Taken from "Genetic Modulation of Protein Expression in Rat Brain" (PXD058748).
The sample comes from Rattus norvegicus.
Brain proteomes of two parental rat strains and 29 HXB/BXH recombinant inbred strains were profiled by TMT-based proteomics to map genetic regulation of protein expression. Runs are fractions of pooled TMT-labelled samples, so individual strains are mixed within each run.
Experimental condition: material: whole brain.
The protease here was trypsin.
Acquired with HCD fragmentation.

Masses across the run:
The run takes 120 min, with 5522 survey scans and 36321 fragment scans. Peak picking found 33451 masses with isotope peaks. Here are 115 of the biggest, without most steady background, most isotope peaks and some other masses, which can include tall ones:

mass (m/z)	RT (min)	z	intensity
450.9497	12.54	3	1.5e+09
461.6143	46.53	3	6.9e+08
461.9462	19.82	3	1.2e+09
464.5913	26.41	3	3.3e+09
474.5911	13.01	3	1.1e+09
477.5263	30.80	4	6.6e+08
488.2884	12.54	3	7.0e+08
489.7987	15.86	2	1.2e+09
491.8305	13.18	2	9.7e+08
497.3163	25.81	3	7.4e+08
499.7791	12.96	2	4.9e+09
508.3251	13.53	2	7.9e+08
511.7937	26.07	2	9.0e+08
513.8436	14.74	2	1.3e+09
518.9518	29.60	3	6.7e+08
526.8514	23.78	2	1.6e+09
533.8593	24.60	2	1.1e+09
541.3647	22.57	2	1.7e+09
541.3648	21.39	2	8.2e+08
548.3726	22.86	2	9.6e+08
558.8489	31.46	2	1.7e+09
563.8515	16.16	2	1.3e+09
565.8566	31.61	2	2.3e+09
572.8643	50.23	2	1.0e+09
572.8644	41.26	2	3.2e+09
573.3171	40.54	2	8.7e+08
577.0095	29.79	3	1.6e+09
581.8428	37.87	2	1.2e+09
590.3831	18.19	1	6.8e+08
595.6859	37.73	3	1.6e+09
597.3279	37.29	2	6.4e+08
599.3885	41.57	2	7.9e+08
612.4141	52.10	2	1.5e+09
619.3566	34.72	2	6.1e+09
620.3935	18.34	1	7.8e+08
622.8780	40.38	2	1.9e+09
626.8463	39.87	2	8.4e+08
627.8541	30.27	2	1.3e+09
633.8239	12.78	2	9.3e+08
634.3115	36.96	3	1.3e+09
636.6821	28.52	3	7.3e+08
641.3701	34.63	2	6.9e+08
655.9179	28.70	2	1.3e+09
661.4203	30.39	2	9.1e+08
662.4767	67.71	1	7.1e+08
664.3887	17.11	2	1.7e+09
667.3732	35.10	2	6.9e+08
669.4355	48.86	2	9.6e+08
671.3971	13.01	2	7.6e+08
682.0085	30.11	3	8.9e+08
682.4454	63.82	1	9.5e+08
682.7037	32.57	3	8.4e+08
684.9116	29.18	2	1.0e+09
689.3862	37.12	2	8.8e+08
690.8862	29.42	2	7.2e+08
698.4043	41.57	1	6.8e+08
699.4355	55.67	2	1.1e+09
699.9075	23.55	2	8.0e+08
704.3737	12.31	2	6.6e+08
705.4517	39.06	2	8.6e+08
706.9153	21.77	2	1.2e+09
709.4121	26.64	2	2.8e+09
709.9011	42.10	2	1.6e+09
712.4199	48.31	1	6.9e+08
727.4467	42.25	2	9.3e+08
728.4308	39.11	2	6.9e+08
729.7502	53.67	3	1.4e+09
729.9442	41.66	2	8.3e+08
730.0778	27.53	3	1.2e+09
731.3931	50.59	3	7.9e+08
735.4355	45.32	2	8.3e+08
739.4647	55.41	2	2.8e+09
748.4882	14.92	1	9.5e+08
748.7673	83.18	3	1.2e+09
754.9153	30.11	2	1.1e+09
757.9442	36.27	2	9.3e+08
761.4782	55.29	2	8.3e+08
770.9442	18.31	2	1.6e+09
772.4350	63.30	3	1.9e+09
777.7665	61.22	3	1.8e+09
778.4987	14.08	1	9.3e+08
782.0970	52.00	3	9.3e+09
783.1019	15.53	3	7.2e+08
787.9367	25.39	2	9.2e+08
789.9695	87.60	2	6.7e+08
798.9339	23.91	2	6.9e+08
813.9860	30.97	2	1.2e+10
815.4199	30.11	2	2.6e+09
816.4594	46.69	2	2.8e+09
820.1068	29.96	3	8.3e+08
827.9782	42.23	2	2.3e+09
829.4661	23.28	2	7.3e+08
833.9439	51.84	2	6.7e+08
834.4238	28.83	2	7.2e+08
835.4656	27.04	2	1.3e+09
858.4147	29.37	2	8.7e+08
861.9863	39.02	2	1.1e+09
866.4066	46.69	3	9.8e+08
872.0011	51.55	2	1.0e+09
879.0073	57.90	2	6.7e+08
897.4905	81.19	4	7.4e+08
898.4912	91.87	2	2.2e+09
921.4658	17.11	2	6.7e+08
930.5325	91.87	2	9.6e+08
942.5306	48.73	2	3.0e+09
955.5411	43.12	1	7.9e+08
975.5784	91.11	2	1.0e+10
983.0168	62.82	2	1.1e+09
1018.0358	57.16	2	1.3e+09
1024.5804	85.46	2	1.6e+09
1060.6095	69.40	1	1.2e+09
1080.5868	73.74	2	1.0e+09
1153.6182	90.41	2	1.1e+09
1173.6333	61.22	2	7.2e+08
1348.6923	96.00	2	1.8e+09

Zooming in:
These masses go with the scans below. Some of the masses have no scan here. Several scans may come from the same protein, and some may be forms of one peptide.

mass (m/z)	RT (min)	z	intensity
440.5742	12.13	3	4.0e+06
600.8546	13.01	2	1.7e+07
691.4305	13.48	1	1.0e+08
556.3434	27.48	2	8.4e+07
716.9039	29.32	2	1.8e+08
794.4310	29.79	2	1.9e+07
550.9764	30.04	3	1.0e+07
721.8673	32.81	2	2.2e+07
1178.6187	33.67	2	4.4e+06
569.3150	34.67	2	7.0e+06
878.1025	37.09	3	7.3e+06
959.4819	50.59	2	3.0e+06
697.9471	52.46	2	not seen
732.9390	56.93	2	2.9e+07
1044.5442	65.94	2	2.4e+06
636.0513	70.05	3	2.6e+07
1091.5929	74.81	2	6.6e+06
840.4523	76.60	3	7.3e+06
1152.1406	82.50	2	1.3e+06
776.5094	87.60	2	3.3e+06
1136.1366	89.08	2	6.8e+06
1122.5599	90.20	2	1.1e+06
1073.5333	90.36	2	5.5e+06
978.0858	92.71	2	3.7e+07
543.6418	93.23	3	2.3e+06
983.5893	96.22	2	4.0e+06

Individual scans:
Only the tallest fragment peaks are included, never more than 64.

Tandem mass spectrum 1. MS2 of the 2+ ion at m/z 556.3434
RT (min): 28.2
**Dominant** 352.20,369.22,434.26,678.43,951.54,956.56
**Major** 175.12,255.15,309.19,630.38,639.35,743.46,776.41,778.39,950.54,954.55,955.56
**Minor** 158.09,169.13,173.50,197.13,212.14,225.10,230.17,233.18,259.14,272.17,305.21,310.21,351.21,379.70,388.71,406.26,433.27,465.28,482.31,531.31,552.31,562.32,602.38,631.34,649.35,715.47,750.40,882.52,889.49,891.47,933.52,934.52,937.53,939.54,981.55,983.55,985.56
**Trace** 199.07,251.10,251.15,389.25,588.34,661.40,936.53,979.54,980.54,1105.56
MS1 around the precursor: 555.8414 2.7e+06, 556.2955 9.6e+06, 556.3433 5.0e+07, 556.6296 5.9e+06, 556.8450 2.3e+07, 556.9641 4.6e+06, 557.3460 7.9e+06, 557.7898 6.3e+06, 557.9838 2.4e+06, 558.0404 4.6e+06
Hits:
1. [TMTpro]-EPVLPPR (99%)
Interpreted peaks:
y1+ 175.12
y2+ 272.17
y3+ 369.22
y4+ 482.31
y6+ 678.43
b1+ 434.26
b2+ 531.31
b3+ 630.38
b4+ 743.46
y1-NH3+ 158.09
y2-NH3+ 255.15
y3-H2O+ 351.21
y3-NH3+ 352.20
y4-NH3+ 465.28
y6-NH3+ 661.40
a1+ 406.26
a3+ 602.38
a4+ 715.47
internal PV-CO 169.13
internal PV 197.13
internal PVL 310.21
whole tag 305.21

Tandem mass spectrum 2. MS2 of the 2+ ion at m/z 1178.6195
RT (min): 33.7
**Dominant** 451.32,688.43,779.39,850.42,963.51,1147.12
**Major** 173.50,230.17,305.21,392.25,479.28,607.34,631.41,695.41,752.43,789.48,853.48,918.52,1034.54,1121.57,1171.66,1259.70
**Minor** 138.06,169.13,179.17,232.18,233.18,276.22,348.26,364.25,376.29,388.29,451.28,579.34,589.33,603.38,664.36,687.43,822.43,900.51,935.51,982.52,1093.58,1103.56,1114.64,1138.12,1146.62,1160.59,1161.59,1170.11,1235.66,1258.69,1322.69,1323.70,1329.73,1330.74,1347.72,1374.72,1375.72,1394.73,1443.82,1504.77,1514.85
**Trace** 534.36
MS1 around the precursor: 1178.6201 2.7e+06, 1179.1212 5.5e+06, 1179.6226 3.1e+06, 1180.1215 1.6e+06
Hits:
1. [TMTpro]-SSQGDALASGPVETGPM[Oxidation]K[TMTpro] (99%)
Interpreted peaks:
y1+ 451.32
y3+ 695.41
y4+ 752.43
y5+ 853.48
y6+ 982.52
y9+ 1235.66
y10+ 1322.69
b1+ 392.25
b2+ 479.28
b3+ 607.34
b4+ 664.36
b5+ 779.39
b6+ 850.42
b7+ 963.51
b8+ 1034.54
b9+ 1121.57
b12+ 1374.72
y2-CH4SO+ 534.36
y3-CH4SO+ 631.41
y4-CH4SO+ 688.43
y5-CH4SO+ 789.48
y6-CH4SO+ 918.52
y8-CH4SO+ 1114.64
y9-CH4SO+ 1171.66
y10-CH4SO+ 1258.69
y11-CH4SO+ 1329.73
y11-H2O+ 1375.72
b3-H2O+ 589.33
b9-H2O+ 1103.56
b10-H2O+ 1160.59
a1+ 364.25
a2+ 451.28
a3+ 579.34
a6+ 822.43
a7+ 935.51
a9+ 1093.58
precursor-CH4SO++ 1146.62
precursor-NH3++ 1170.11
whole tag 305.21
b10-H2O+ 13C 1161.59
y10+ 13C 1323.70
y11-CH4SO+ 13C 1330.74

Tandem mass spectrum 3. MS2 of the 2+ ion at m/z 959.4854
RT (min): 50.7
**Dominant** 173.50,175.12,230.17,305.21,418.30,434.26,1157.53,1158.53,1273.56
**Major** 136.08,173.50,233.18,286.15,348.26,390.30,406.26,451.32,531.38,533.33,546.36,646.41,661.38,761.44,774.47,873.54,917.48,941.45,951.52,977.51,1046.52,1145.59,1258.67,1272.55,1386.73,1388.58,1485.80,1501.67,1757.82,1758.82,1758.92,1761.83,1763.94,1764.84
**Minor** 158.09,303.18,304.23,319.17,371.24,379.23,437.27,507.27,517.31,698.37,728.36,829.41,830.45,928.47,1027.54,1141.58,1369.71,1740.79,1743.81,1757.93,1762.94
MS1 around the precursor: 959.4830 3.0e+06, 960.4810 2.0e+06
Hits:
1. [TMTpro]-LLDDSEYTC[Carbamidomethyl]TIQR (99%)
Interpreted peaks:
y1+ 175.12
y2+ 303.18
y4+ 517.31
y7+ 941.45
y9+ 1157.53
y10+ 1272.55
b1+ 418.30
b2+ 531.38
b3+ 646.41
b4+ 761.44
b6+ 977.51
y1-NH3+ 158.09
y2-NH3+ 286.15
a1+ 390.30
immonium Y 136.08
whole tag 305.21
y9+ 13C 1158.53

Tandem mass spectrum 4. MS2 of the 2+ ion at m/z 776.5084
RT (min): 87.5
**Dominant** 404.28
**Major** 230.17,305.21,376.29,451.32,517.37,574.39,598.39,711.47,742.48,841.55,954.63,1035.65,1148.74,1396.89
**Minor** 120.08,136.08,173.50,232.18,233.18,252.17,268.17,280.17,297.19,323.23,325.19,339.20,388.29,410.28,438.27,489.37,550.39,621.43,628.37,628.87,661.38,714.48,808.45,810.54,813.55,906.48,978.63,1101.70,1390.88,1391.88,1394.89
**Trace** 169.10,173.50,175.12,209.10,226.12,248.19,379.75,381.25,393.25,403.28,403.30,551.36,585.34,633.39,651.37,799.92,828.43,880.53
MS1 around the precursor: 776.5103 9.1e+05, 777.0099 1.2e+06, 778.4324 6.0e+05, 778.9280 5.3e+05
Hits:
1. [TMTpro]-VLGPAVIFK[TMTpro] (99%)
Interpreted peaks:
y1+ 451.32
y2+ 598.39
y3+ 711.47
y4+ 810.54
y6+ 978.63
y7+ 1035.65
y8+ 1148.74
b1+ 404.28
b2+ 517.37
b3+ 574.39
b5+ 742.48
b6+ 841.55
b7+ 954.63
b8+ 1101.70
a1+ 376.29
a2+ 489.37
a5+ 714.48
a6+ 813.55
internal PA 169.10
internal GPA 226.12
internal LGP 268.17
internal GPAV 325.19
internal LGPA 339.20
internal PAVI 381.25
immonium F 120.08
whole tag 305.21

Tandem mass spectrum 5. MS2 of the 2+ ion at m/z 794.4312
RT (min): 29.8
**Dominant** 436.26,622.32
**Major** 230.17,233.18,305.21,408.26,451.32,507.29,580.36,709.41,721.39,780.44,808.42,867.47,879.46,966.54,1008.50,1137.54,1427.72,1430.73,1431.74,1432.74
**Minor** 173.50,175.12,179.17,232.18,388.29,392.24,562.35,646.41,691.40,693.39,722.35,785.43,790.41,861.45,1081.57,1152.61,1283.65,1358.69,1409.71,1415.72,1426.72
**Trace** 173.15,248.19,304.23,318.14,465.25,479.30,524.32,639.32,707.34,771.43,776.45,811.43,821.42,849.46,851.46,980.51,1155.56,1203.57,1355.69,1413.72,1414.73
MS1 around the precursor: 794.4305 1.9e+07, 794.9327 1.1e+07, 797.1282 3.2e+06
Hits:
1. [TMTpro]-MADVSAEEK[TMTpro] (99%)
Interpreted peaks:
y1+ 451.32
y2+ 580.36
y3+ 709.41
y4+ 780.44
y5+ 867.47
y6+ 966.54
y7+ 1081.57
y8+ 1152.61
b1+ 436.26
b2+ 507.29
b3+ 622.32
b4+ 721.39
b5+ 808.42
b6+ 879.46
b7+ 1008.50
b8+ 1137.54
y2-H2O+ 562.35
y3-H2O+ 691.40
y5-H2O+ 849.46
b5-H2O+ 790.41
b6-H2O+ 861.45
a1+ 408.26
a2+ 479.30
a4+ 693.39
a6+ 851.46
a7+ 980.51
precursor-H2O++ 785.43
whole tag 305.21

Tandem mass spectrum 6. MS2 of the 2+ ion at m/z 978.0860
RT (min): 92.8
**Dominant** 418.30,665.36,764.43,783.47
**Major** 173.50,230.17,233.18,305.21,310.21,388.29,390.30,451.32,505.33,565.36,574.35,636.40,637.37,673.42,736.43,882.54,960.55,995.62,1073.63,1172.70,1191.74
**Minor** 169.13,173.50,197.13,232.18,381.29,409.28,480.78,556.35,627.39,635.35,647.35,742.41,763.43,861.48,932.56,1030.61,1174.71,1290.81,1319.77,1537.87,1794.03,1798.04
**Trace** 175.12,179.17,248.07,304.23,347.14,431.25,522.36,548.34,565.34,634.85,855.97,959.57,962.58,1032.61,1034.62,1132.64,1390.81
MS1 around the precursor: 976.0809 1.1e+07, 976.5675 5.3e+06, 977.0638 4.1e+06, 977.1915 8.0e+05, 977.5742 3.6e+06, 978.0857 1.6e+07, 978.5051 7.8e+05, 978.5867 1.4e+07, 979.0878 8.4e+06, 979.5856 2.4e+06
Hits:
1. [TMTpro]-LSC[Carbamidomethyl]VPVLVFANK[TMTpro] (99%)
Interpreted peaks:
y1+ 451.32
y2+ 565.36
y3+ 636.40
y4+ 783.47
y5+ 882.54
y6+ 995.62
y8+ 1191.74
y9+ 1290.81
y11+ 1537.87
b1+ 418.30
b2+ 505.33
b3+ 665.36
b4+ 764.43
b5+ 861.48
b6+ 960.55
b7+ 1073.63
b8+ 1172.70
b9+ 1319.77
b10+ 1390.81
y2-NH3+ 548.34
y8-NH3+ 1174.71
b3-H2O+ 647.35
a1+ 390.30
a3+ 637.37
a4+ 736.43
a6+ 932.56
internal VP-CO 169.13
internal VP 197.13
internal SC[Carbamidomethyl] 248.07
internal PVL 310.21
internal SC[Carbamidomethyl]V 347.14
internal VPVL 409.28
internal PVLVF 556.35
internal PVLVFA 627.39
whole tag 305.21

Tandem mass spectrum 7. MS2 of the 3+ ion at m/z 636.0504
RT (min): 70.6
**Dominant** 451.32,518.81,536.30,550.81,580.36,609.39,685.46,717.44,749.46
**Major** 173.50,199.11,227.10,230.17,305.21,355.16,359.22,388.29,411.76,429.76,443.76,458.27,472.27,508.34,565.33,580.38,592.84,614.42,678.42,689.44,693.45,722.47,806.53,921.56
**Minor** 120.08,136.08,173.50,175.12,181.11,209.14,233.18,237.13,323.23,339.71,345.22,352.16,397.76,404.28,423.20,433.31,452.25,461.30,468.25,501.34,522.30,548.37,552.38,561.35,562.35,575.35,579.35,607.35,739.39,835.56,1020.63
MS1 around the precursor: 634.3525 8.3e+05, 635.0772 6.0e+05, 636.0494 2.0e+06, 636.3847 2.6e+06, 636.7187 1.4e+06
Hits:
1. [TMTpro]-M[Oxidation]LLAHVDLIEK[TMTpro] (99%)
Interpreted peaks:
y1+ 451.32
y2+ 580.36
y3+ 693.45
y4+ 806.53
y5+ 921.56
y6+ 1020.63
y7++ 579.35
b1+ 452.25
b2+ 565.33
b3+ 678.42
b4+ 749.46
b5++ 443.76
b7++ 550.81
b8++ 607.35
y1-H2O+ 433.31
y2-H2O+ 562.35
b2-CH4SO+ 501.34
b3-CH4SO+ 614.42
b4-CH4SO+ 685.46
internal HVD 352.16
internal AHVD 423.20
whole tag 305.21

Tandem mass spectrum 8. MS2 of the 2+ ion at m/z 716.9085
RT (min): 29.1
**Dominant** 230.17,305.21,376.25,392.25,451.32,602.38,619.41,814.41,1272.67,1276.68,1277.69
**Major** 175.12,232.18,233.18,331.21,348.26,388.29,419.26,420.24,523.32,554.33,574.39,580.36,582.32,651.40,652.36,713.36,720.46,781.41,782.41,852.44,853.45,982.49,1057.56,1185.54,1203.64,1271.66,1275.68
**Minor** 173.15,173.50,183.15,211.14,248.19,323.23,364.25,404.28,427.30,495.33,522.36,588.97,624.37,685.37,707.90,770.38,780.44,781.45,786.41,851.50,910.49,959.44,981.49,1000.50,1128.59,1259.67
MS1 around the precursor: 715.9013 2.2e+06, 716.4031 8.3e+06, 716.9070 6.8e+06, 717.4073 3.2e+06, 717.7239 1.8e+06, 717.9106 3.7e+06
Hits:
1. [TMTpro]-NYMTPAK[TMTpro] (99%)
Interpreted peaks:
y1+ 451.32
y2+ 522.36
y3+ 619.41
y4+ 720.46
y5+ 851.50
b1+ 419.26
b2+ 582.32
b3+ 713.36
b4+ 814.41
b6+ 982.49
y3-NH3+ 602.38
a2+ 554.33
a3+ 685.37
a4+ 786.41
precursor-H2O++ 707.90
whole tag 305.21
Apparently also in the isolation window: [TMTpro]-AFEEAEK[TMTpro], 2+, precursor 716.40. Ions: b2+ 523.32, y2+ 580.36, y3+ 651.40, b3+ 652.36, y4+ 780.44, b4+ 781.41, b5+ 852.44, b6+ 981.49

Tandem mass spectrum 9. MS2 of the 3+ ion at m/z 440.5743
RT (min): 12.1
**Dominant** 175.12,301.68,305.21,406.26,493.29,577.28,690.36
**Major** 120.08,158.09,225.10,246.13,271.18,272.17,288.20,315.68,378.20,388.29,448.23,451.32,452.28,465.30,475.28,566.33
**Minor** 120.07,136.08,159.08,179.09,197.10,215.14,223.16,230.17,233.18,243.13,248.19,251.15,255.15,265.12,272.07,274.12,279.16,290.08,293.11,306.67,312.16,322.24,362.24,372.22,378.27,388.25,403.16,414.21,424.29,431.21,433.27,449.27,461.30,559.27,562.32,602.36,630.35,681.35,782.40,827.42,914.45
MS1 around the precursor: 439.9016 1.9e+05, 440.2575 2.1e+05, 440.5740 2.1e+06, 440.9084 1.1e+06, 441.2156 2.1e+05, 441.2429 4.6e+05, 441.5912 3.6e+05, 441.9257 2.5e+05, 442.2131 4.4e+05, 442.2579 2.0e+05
Hits:
1. [TMTpro]-TSHLEC[Carbamidomethyl]IR (99%)
Interpreted peaks:
y1+ 175.12
y2+ 288.20
y3+ 448.23
y4+ 577.28
y5+ 690.36
y6+ 827.42
y6++ 414.21
y7+ 914.45
b1+ 406.26
b2+ 493.29
b3+ 630.35
b3++ 315.68
b4++ 372.22
y1-NH3+ 158.09
y2-NH3+ 271.18
y3-NH3+ 431.21
y4-H2O+ 559.27
b2-H2O+ 475.28
b3-H2O++ 306.67
a1+ 378.27
a2+ 465.30
a3+ 602.36
internal SH-CO 197.10
internal LE-CO 215.14
internal HL-CO 223.16
internal SH 225.10
internal LE 243.13
internal C[Carbamidomethyl]I-CO 246.13
internal HL 251.15
internal EC[Carbamidomethyl]-H2O 272.07
internal C[Carbamidomethyl]I 274.12
internal EC[Carbamidomethyl] 290.08
internal LEC[Carbamidomethyl] 403.16
whole tag 305.21

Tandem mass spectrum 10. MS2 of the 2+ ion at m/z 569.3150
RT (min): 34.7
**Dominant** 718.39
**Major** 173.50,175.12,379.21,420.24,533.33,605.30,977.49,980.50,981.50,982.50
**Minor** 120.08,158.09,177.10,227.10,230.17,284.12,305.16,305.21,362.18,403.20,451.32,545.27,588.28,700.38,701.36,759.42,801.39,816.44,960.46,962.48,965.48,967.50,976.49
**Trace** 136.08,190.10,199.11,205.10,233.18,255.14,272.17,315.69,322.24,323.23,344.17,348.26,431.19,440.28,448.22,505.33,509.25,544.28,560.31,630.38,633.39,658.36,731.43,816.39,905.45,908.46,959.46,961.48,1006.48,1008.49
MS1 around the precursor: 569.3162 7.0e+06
Hits:
1. [TMTpro]-DLPEGFR (99%)
Interpreted peaks:
y1+ 175.12
y3+ 379.21
y5+ 605.30
y6+ 718.39
b1+ 420.24
b2+ 533.33
b3+ 630.38
b4+ 759.42
b5+ 816.44
y1-NH3+ 158.09
y2-NH3+ 305.16
y3-NH3+ 362.18
y5-NH3+ 588.28
y6-H2O+ 700.38
y6-NH3+ 701.36
a2+ 505.33
a4+ 731.43
precursor-H2O++ 560.31
internal GF-CO 177.10
internal PE-CO 199.11
internal GF 205.10
internal PE 227.10
internal PEG 284.12
internal PEGF 431.19
immonium F 120.08
whole tag 305.21

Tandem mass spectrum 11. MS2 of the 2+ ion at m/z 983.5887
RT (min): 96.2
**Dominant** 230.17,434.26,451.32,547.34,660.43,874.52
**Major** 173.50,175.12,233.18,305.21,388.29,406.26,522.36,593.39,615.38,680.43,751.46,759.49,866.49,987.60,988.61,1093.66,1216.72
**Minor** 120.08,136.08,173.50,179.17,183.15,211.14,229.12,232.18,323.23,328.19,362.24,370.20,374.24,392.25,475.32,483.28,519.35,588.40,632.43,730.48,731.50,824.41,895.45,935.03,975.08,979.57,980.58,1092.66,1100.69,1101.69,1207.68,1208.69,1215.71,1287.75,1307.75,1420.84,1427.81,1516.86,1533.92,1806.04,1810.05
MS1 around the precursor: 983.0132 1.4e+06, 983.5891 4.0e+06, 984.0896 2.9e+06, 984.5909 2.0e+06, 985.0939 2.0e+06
Hits:
1. [TMTpro]-ELLVDLIDASAAK[TMTpro] (99%)
Interpreted peaks:
y1+ 451.32
y2+ 522.36
y3+ 593.39
y4+ 680.43
y5+ 751.46
y6+ 866.49
y7+ 979.57
y8+ 1092.66
y9+ 1207.68
b1+ 434.26
b2+ 547.34
b3+ 660.43
b4+ 759.49
b5+ 874.52
b6+ 987.60
b7+ 1100.69
b8+ 1215.71
a1+ 406.26
a2+ 519.35
a3+ 632.43
a4+ 731.50
precursor-NH3++ 975.08
internal DL 229.12
internal LVD 328.19
whole tag 305.21
y7+ 13C 980.58
b6+ 13C 988.61
b7+ 13C 1101.69
y9+ 13C 1208.69

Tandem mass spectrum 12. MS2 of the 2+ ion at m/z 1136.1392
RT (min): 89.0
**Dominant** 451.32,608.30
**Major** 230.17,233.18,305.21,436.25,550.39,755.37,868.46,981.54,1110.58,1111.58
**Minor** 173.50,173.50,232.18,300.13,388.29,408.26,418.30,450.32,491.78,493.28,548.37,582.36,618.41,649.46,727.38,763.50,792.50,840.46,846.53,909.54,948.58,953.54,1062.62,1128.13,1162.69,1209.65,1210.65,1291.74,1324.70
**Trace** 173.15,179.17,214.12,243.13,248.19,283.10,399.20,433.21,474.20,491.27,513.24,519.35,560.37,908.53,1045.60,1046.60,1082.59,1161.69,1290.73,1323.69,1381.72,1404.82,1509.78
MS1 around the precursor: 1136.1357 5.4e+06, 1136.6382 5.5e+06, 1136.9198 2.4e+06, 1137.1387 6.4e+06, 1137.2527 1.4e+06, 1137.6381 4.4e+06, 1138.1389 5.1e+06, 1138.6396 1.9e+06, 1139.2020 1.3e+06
Hits:
1. [TMTpro]-MGDFLIEVNGQNVVK[TMTpro] (99%)
Interpreted peaks:
y1+ 451.32
y2+ 550.39
y3+ 649.46
y4+ 763.50
y6+ 948.58
y7+ 1062.62
y8+ 1161.69
y9+ 1290.73
b1+ 436.25
b2+ 493.28
b3+ 608.30
b4+ 755.37
b5+ 868.46
b6+ 981.54
b7+ 1110.58
b8+ 1209.65
b9+ 1323.69
y7-NH3+ 1045.60
a1+ 408.26
a4+ 727.38
a5+ 840.46
a6+ 953.54
a7+ 1082.59
internal VN 214.12
internal IE 243.13
internal NGQ 300.13
internal VNGQ 399.20
internal GDFL 433.21
whole tag 305.21
y7-NH3+ 13C 1046.60
b7+ 13C 1111.58
b8+ 13C 1210.65
y9+ 13C 1291.74

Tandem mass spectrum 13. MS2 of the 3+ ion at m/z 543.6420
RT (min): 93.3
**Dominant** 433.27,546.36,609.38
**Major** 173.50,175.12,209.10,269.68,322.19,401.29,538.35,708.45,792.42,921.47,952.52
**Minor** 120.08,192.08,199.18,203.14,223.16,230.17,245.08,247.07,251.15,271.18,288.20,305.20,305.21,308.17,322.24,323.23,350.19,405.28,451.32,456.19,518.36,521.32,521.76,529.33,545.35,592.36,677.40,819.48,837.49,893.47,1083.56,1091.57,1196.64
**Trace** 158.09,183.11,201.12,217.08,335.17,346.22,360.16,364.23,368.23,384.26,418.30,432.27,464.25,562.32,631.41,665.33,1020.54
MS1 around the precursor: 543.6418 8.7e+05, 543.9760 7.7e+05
Hits:
1. [TMTpro]-QLMDEVAHLLR (99%)
Interpreted peaks:
y1+ 175.12
y2+ 288.20
y3+ 401.29
y4+ 538.35
y4++ 269.68
y5+ 609.38
y5++ 305.20
y6+ 708.45
y7+ 837.49
y8+ 952.52
y9+ 1083.56
y10+ 1196.64
b1+ 433.27
b2+ 546.36
b3+ 677.40
b4+ 792.42
b5+ 921.47
b6+ 1020.54
b7+ 1091.57
y1-NH3+ 158.09
y2-NH3+ 271.18
y3-NH3+ 384.26
y4-NH3+ 521.32
y5-NH3+ 592.36
y7-H2O+ 819.48
b2-NH3+ 529.33
a1+ 405.28
a2+ 518.36
a5+ 893.47
internal AH 209.10
internal DE-CO 217.08
internal HL-CO 223.16
internal DE 245.08
internal MD 247.07
internal HL 251.15
internal VAH 308.17
internal AHL 322.19
internal LMD 360.16
internal HLL 364.23
whole tag 305.21

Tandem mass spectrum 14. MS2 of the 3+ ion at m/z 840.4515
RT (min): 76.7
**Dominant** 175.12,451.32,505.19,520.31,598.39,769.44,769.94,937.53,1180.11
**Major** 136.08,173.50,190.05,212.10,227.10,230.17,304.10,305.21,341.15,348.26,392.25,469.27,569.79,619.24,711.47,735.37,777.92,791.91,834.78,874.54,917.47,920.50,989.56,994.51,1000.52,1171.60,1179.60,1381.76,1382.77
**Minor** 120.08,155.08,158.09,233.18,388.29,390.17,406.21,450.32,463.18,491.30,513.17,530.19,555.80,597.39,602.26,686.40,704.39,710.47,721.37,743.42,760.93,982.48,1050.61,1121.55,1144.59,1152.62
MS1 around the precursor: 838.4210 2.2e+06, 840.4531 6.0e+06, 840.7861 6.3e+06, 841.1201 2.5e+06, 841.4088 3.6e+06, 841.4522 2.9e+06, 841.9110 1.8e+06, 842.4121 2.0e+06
Hits:
1. [TMTpro]-SQPSYDRPSFLPPGPGLMLR (99%)
Interpreted peaks:
y1+ 175.12
y6+ 686.40
y7+ 743.42
y9+ 937.53
y9++ 469.27
y10+ 1050.61
y13+ 1381.76
y14++ 769.44
y18++ 1000.52
b1+ 392.25
b2+ 520.31
b4+ 704.39
b6+ 982.48
b7++ 569.79
b10++ 735.37
b11++ 791.91
b14++ 917.47
b16++ 994.51
y1-NH3+ 158.09
y9-NH3+ 920.50
y14-NH3++ 760.93
b7-NH3+ 1121.55
precursor-NH3+++ 834.78
internal PG 155.08
internal GPG 212.10
internal PPGPG 406.21
internal PSYD 463.18
immonium F 120.08
immonium Y 136.08
whole tag 305.21
y14++ 13C 769.94
y13+ 13C 1382.77

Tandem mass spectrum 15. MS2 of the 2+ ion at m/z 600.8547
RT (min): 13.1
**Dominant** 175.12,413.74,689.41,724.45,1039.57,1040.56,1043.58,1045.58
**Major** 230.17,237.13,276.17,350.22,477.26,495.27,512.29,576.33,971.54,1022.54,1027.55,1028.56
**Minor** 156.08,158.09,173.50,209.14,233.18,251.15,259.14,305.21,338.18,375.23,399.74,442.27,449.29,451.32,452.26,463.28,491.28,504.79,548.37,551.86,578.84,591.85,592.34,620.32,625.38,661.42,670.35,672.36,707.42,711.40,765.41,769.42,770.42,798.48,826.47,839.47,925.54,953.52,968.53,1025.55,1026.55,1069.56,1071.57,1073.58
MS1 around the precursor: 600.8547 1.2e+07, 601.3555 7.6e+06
Hits:
1. [TMTpro]-GDVIHVTR (99%)
Interpreted peaks:
y1+ 175.12
y2+ 276.17
y3+ 375.23
y4+ 512.29
y5+ 625.38
y6+ 724.45
y7+ 839.47
b2+ 477.26
b3+ 576.33
b4+ 689.41
b5+ 826.47
b5++ 413.74
b6+ 925.54
b6++ 463.28
y1-NH3+ 158.09
y2-NH3+ 259.14
y4-NH3+ 495.27
y6-NH3+ 707.42
b7-H2O++ 504.79
a4+ 661.42
a5+ 798.48
precursor-H2O++ 591.85
precursor-NH3++ 592.34
internal HV-CO 209.14
internal HV 237.13
internal IH 251.15
internal HVT 338.18
internal VIH 350.22
internal VIHV 449.29
whole tag 305.21

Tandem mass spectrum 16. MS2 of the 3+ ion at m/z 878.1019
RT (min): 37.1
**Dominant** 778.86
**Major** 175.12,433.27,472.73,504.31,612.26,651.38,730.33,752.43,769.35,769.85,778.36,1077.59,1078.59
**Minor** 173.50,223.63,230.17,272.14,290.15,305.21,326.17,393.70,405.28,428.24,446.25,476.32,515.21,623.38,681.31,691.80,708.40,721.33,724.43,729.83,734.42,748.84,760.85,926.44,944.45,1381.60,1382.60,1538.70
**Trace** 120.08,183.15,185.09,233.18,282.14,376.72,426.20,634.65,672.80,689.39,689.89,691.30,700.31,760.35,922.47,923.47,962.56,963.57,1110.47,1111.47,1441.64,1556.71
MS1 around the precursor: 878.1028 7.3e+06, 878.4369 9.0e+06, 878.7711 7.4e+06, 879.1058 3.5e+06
Hits:
1. [TMTpro]-QAFTPIDPPSGSADASPAGDRDR (99%)
Interpreted peaks:
y1+ 175.12
y2+ 290.15
y3+ 446.25
y3++ 223.63
y7++ 393.70
y9+ 944.45
y9++ 472.73
y14++ 681.31
y15++ 729.83
y16++ 778.36
b1+ 433.27
b2+ 504.31
b3+ 651.38
b4+ 752.43
b6+ 962.56
b7+ 1077.59
y2-H2O+ 272.14
y3-H2O+ 428.24
y7-NH3+ 769.35
y9-H2O+ 926.44
y15-NH3+ 1441.64
y16-NH3++ 769.85
b4-H2O+ 734.42
a1+ 405.28
a2+ 476.32
a3+ 623.38
a4+ 724.43
internal PS 185.09
internal PPS 282.14
internal PID 326.17
internal PPSGS 426.20
internal PSGSAD 515.21
immonium F 120.08
whole tag 305.21
y15++ 13C 730.33
b6+ 13C 963.57
b7+ 13C 1078.59

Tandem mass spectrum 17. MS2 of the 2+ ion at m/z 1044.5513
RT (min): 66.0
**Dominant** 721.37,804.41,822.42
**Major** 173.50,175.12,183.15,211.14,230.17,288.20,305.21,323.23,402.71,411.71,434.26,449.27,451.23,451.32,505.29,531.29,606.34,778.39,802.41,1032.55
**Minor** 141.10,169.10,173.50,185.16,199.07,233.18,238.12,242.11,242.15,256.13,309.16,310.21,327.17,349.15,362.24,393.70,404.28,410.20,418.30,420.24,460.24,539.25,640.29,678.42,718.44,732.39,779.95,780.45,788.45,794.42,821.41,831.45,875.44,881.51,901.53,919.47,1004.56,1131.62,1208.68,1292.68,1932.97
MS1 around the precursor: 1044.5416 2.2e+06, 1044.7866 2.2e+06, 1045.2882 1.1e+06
Hits:
1. [TMTpro]-GSPLELVNGDGVDNEIR (90%)
Interpreted peaks:
y1+ 175.12
y2+ 288.20
y4+ 531.29
y7+ 802.41
b1+ 362.24
b2+ 449.27
b5+ 788.45
b6+ 901.53
whole tag 305.21

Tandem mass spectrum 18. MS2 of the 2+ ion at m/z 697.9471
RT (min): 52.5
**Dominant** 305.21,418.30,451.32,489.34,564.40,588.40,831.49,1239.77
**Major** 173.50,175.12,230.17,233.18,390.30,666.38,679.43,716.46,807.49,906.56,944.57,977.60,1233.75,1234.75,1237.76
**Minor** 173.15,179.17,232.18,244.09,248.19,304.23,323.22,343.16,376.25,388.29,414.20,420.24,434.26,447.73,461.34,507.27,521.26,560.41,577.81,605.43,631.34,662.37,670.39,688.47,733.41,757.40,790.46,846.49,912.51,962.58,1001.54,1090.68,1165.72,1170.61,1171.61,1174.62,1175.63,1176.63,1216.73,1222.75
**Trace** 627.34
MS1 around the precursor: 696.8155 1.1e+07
Hits:
1. [TMTpro]-LAVQDLK[TMTpro] (99%)
Interpreted peaks:
y1+ 451.32
y2+ 564.40
y3+ 679.43
y4+ 807.49
y5+ 906.56
y6+ 977.60
b1+ 418.30
b2+ 489.34
b3+ 588.40
b4+ 716.46
b5+ 831.49
b6+ 944.57
y4-NH3+ 790.46
a1+ 390.30
a2+ 461.34
a3+ 560.41
a4+ 688.47
internal QD 244.09
internal VQD 343.16
internal AVQD 414.20
whole tag 305.21

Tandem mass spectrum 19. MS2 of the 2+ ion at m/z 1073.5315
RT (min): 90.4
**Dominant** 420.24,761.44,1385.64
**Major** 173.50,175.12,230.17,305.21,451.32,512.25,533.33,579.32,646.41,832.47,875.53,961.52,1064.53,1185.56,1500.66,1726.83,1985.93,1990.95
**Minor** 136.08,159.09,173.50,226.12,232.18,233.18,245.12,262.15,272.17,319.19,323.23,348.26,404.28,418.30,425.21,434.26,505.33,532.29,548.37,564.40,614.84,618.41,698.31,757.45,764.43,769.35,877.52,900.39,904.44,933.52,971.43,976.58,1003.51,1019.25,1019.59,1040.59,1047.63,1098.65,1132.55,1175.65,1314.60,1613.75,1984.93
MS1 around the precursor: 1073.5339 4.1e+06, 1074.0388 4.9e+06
Hits:
1. [TMTpro]-DLLDAELTAMAGESYSR (99%)
Interpreted peaks:
y1+ 175.12
y2+ 262.15
y3+ 425.21
y4+ 512.25
y6+ 698.31
y7+ 769.35
y8+ 900.39
y9+ 971.43
y11+ 1185.56
y12+ 1314.60
y13+ 1385.64
y14+ 1500.66
y15+ 1613.75
y16+ 1726.83
b1+ 420.24
b2+ 533.33
b3+ 646.41
b4+ 761.44
b5+ 832.47
b6+ 961.52
b8+ 1175.65
y2-NH3+ 245.12
a2+ 505.33
a3+ 618.41
a6+ 933.52
precursor-H2O++ 1064.53
immonium Y 136.08
whole tag 305.21

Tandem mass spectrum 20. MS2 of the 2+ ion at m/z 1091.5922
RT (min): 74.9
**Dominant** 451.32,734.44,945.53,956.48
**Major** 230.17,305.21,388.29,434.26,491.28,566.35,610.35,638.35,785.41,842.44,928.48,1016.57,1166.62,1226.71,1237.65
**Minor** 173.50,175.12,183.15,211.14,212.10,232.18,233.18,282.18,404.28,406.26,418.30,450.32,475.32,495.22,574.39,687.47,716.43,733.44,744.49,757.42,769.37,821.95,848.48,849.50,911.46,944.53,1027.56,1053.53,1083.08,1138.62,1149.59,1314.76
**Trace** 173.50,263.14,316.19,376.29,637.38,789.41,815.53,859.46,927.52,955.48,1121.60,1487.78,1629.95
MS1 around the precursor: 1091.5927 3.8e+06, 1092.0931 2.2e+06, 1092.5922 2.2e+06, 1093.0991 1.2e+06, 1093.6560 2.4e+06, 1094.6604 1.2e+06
Hits:
1. [TMTpro]-EGFFGNPLAPNPADK[TMTpro] (99%)
Interpreted peaks:
y1+ 451.32
y2+ 566.35
y3+ 637.38
y4+ 734.44
y5+ 848.48
y6+ 945.53
y7+ 1016.57
y9+ 1226.71
b1+ 434.26
b2+ 491.28
b3+ 638.35
b4+ 785.41
b5+ 842.44
b6+ 956.48
b7+ 1053.53
b8+ 1166.62
b9+ 1237.65
y4-H2O+ 716.43
y6-H2O+ 927.52
b8-NH3+ 1149.59
a1+ 406.26
a3+ 610.35
a4+ 757.42
a6+ 928.48
a8+ 1138.62
precursor-NH3++ 1083.08
internal PL-CO 183.15
internal PL 211.14
internal NP 212.10
internal PLA 282.18
internal PNPAD 495.22
whole tag 305.21

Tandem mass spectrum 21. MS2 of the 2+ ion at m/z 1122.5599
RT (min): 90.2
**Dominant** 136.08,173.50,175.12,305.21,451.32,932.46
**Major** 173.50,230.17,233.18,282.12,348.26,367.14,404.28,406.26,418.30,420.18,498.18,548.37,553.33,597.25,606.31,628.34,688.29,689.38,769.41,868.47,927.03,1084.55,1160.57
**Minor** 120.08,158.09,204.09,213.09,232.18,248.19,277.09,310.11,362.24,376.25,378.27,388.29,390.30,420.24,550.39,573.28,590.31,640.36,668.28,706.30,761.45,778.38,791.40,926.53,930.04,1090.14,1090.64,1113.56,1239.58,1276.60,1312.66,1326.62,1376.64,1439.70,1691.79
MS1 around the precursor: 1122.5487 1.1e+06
Hits:
1. [TMTpro]-TFSEVTDLDNEVNGMLR (99%)
Interpreted peaks:
y1+ 175.12
y5+ 590.31
y6+ 689.38
y8+ 932.46
y10+ 1160.57
y12+ 1376.64
y15+ 1691.79
b1+ 406.26
b2+ 553.33
b3+ 640.36
b4+ 769.41
b5+ 868.47
b7+ 1084.55
b9+ 1312.66
y1-NH3+ 158.09
y5-NH3+ 573.28
a1+ 378.27
precursor-H2O++ 1113.56
immonium F 120.08
whole tag 305.21

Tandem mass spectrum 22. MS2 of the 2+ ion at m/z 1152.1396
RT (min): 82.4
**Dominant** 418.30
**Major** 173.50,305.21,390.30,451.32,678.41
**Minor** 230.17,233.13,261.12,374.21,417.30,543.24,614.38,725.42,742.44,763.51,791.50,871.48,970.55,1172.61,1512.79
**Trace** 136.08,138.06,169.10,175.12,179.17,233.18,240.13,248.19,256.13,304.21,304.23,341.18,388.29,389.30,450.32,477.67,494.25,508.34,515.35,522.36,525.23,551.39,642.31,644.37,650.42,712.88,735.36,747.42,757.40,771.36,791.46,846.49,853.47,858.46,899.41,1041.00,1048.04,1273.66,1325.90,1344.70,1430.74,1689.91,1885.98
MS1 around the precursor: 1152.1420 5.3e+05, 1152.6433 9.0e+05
Hits:
1. [TMTpro]-IPYLPAATSDVEQYK[TMTpro] (99%)
Interpreted peaks:
y1+ 451.32
y2+ 614.38
y3+ 742.44
y4+ 871.48
y5+ 970.55
y7+ 1172.61
y8+ 1273.66
y9+ 1344.70
y11+ 1512.79
y14+ 1885.98
b1+ 418.30
b2+ 515.35
b3+ 678.41
b4+ 791.50
b13+ 1689.91
y3-NH3+ 725.42
y4-H2O+ 853.47
a1+ 390.30
a3+ 650.42
a4+ 763.51
internal PA 169.10
internal PY-CO 233.13
internal PAA 240.13
internal PY 261.12
internal PAAT 341.18
internal PYL 374.21
internal PAATSD 543.24
immonium Y 136.08
whole tag 305.21

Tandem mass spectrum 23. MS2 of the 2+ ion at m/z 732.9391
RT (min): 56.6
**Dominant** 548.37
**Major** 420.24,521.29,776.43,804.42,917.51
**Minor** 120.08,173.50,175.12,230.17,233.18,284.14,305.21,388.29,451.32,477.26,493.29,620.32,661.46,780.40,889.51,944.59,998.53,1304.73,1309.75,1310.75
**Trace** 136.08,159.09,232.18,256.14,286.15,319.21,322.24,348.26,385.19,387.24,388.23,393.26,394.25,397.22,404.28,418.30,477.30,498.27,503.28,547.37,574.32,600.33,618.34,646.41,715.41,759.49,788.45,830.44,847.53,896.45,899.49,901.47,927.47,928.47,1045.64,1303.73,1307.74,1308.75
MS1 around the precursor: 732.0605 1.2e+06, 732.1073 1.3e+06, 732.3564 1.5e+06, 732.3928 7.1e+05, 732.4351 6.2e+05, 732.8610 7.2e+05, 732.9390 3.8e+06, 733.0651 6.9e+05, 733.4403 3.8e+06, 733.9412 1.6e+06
Hits:
1. [TMTpro]-DTPWLPK[TMTpro] (99%)
Interpreted peaks:
y1+ 451.32
y2+ 548.37
y3+ 661.46
y4+ 847.53
y5+ 944.59
y6+ 1045.64
b1+ 420.24
b2+ 521.29
b3+ 618.34
b4+ 804.42
b5+ 917.51
b2-H2O+ 503.28
b3-H2O+ 600.33
b5-H2O+ 899.49
a2+ 493.29
a4+ 776.43
a5+ 889.51
internal PW-CO 256.14
internal PW 284.14
internal TPW 385.19
internal PWL 397.22
internal TPWL 498.27
immonium W 159.09
whole tag 305.21

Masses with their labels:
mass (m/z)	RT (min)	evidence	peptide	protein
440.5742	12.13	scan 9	[TMTpro]-TSHLEC[Carbamidomethyl]IR	Inhca
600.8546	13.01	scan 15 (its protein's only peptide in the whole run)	[TMTpro]-GDVIHVTR	Arhgef7 (rests on one peptide)
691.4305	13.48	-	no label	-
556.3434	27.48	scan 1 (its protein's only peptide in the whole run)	[TMTpro]-EPVLPPR	Ndufb6 (rests on one peptide)
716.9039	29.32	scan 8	[TMTpro]-NYMTPAK[TMTpro]	Lars1
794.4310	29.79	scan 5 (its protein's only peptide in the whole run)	[TMTpro]-MADVSAEEK[TMTpro]	Ubac1 (rests on one peptide)
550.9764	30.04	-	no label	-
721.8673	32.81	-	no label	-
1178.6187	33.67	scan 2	[TMTpro]-SSQGDALASGPVETGPM[Oxidation]K[TMTpro]	Mtor
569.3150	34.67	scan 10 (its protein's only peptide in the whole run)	[TMTpro]-DLPEGFR	Usp53 (rests on one peptide)
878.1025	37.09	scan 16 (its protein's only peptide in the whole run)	[TMTpro]-QAFTPIDPPSGSADASPAGDRDR	Tsc1 (rests on one peptide)
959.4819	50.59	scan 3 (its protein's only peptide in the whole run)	[TMTpro]-LLDDSEYTC[Carbamidomethyl]TIQR	Frmd5 (rests on one peptide)
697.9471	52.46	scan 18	[TMTpro]-LAVQDLK[TMTpro]	Lars1
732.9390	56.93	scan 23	[TMTpro]-DTPWLPK[TMTpro]	Padi2
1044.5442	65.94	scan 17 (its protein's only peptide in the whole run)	[TMTpro]-GSPLELVNGDGVDNEIR	Pi4kb (rests on one peptide)
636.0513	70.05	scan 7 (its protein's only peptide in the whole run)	[TMTpro]-M[Oxidation]LLAHVDLIEK[TMTpro]	DNA-directed RNA polymerases I, II, and III subunit RPABC5 (Q7TPA2) (rests on one peptide)
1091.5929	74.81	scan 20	[TMTpro]-EGFFGNPLAPNPADK[TMTpro]	Lamc1
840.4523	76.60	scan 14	[TMTpro]-SQPSYDRPSFLPPGPGLMLR	Shank1
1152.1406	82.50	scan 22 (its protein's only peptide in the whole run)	[TMTpro]-IPYLPAATSDVEQYK[TMTpro]	Elfn1 (rests on one peptide)
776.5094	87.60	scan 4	[TMTpro]-VLGPAVIFK[TMTpro]	Ptprn2
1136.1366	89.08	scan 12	[TMTpro]-MGDFLIEVNGQNVVK[TMTpro]	Shank1
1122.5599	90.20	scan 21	[TMTpro]-TFSEVTDLDNEVNGMLR	Lamc1
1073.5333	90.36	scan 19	[TMTpro]-DLLDAELTAMAGESYSR	Mtor
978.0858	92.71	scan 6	[TMTpro]-LSC[Carbamidomethyl]VPVLVFANK[TMTpro]	Arl3
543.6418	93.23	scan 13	[TMTpro]-QLMDEVAHLLR	Ptprn2
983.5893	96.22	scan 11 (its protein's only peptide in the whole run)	[TMTpro]-ELLVDLIDASAAK[TMTpro]	Plxnd1 (rests on one peptide)

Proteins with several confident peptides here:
- Scans 2 and 19: 2 peptides of Serine/threonine-protein kinase mTOR (Mtor, P42346). These scans cover residues 1239-1256 and 1569-1585 of its 2549 residues.
- Scans 4 and 13: 2 peptides of Receptor-type tyrosine-protein phosphatase N2 (Ptprn2, Q63475). These scans cover residues 517-527 and 538-546 of its 1004 residues.
- Scans 8 and 18: 2 peptides of Leucine--tRNA ligase, cytoplasmic (Lars1, Q5PPJ6). These scans cover residues 189-195 and 917-923 of its 1178 residues.
- Scans 12 and 14: 2 peptides of SH3 and multiple ankyrin repeat domains protein 1 (Shank1, Q9WV48). These scans cover residues 718-732 and 876-895 of its 2167 residues.
- Scans 20 and 21: 2 peptides of Laminin subunit gamma-1 (Lamc1, F1MAA7). These scans cover residues 864-878 and 1448-1464 of its 1607 residues.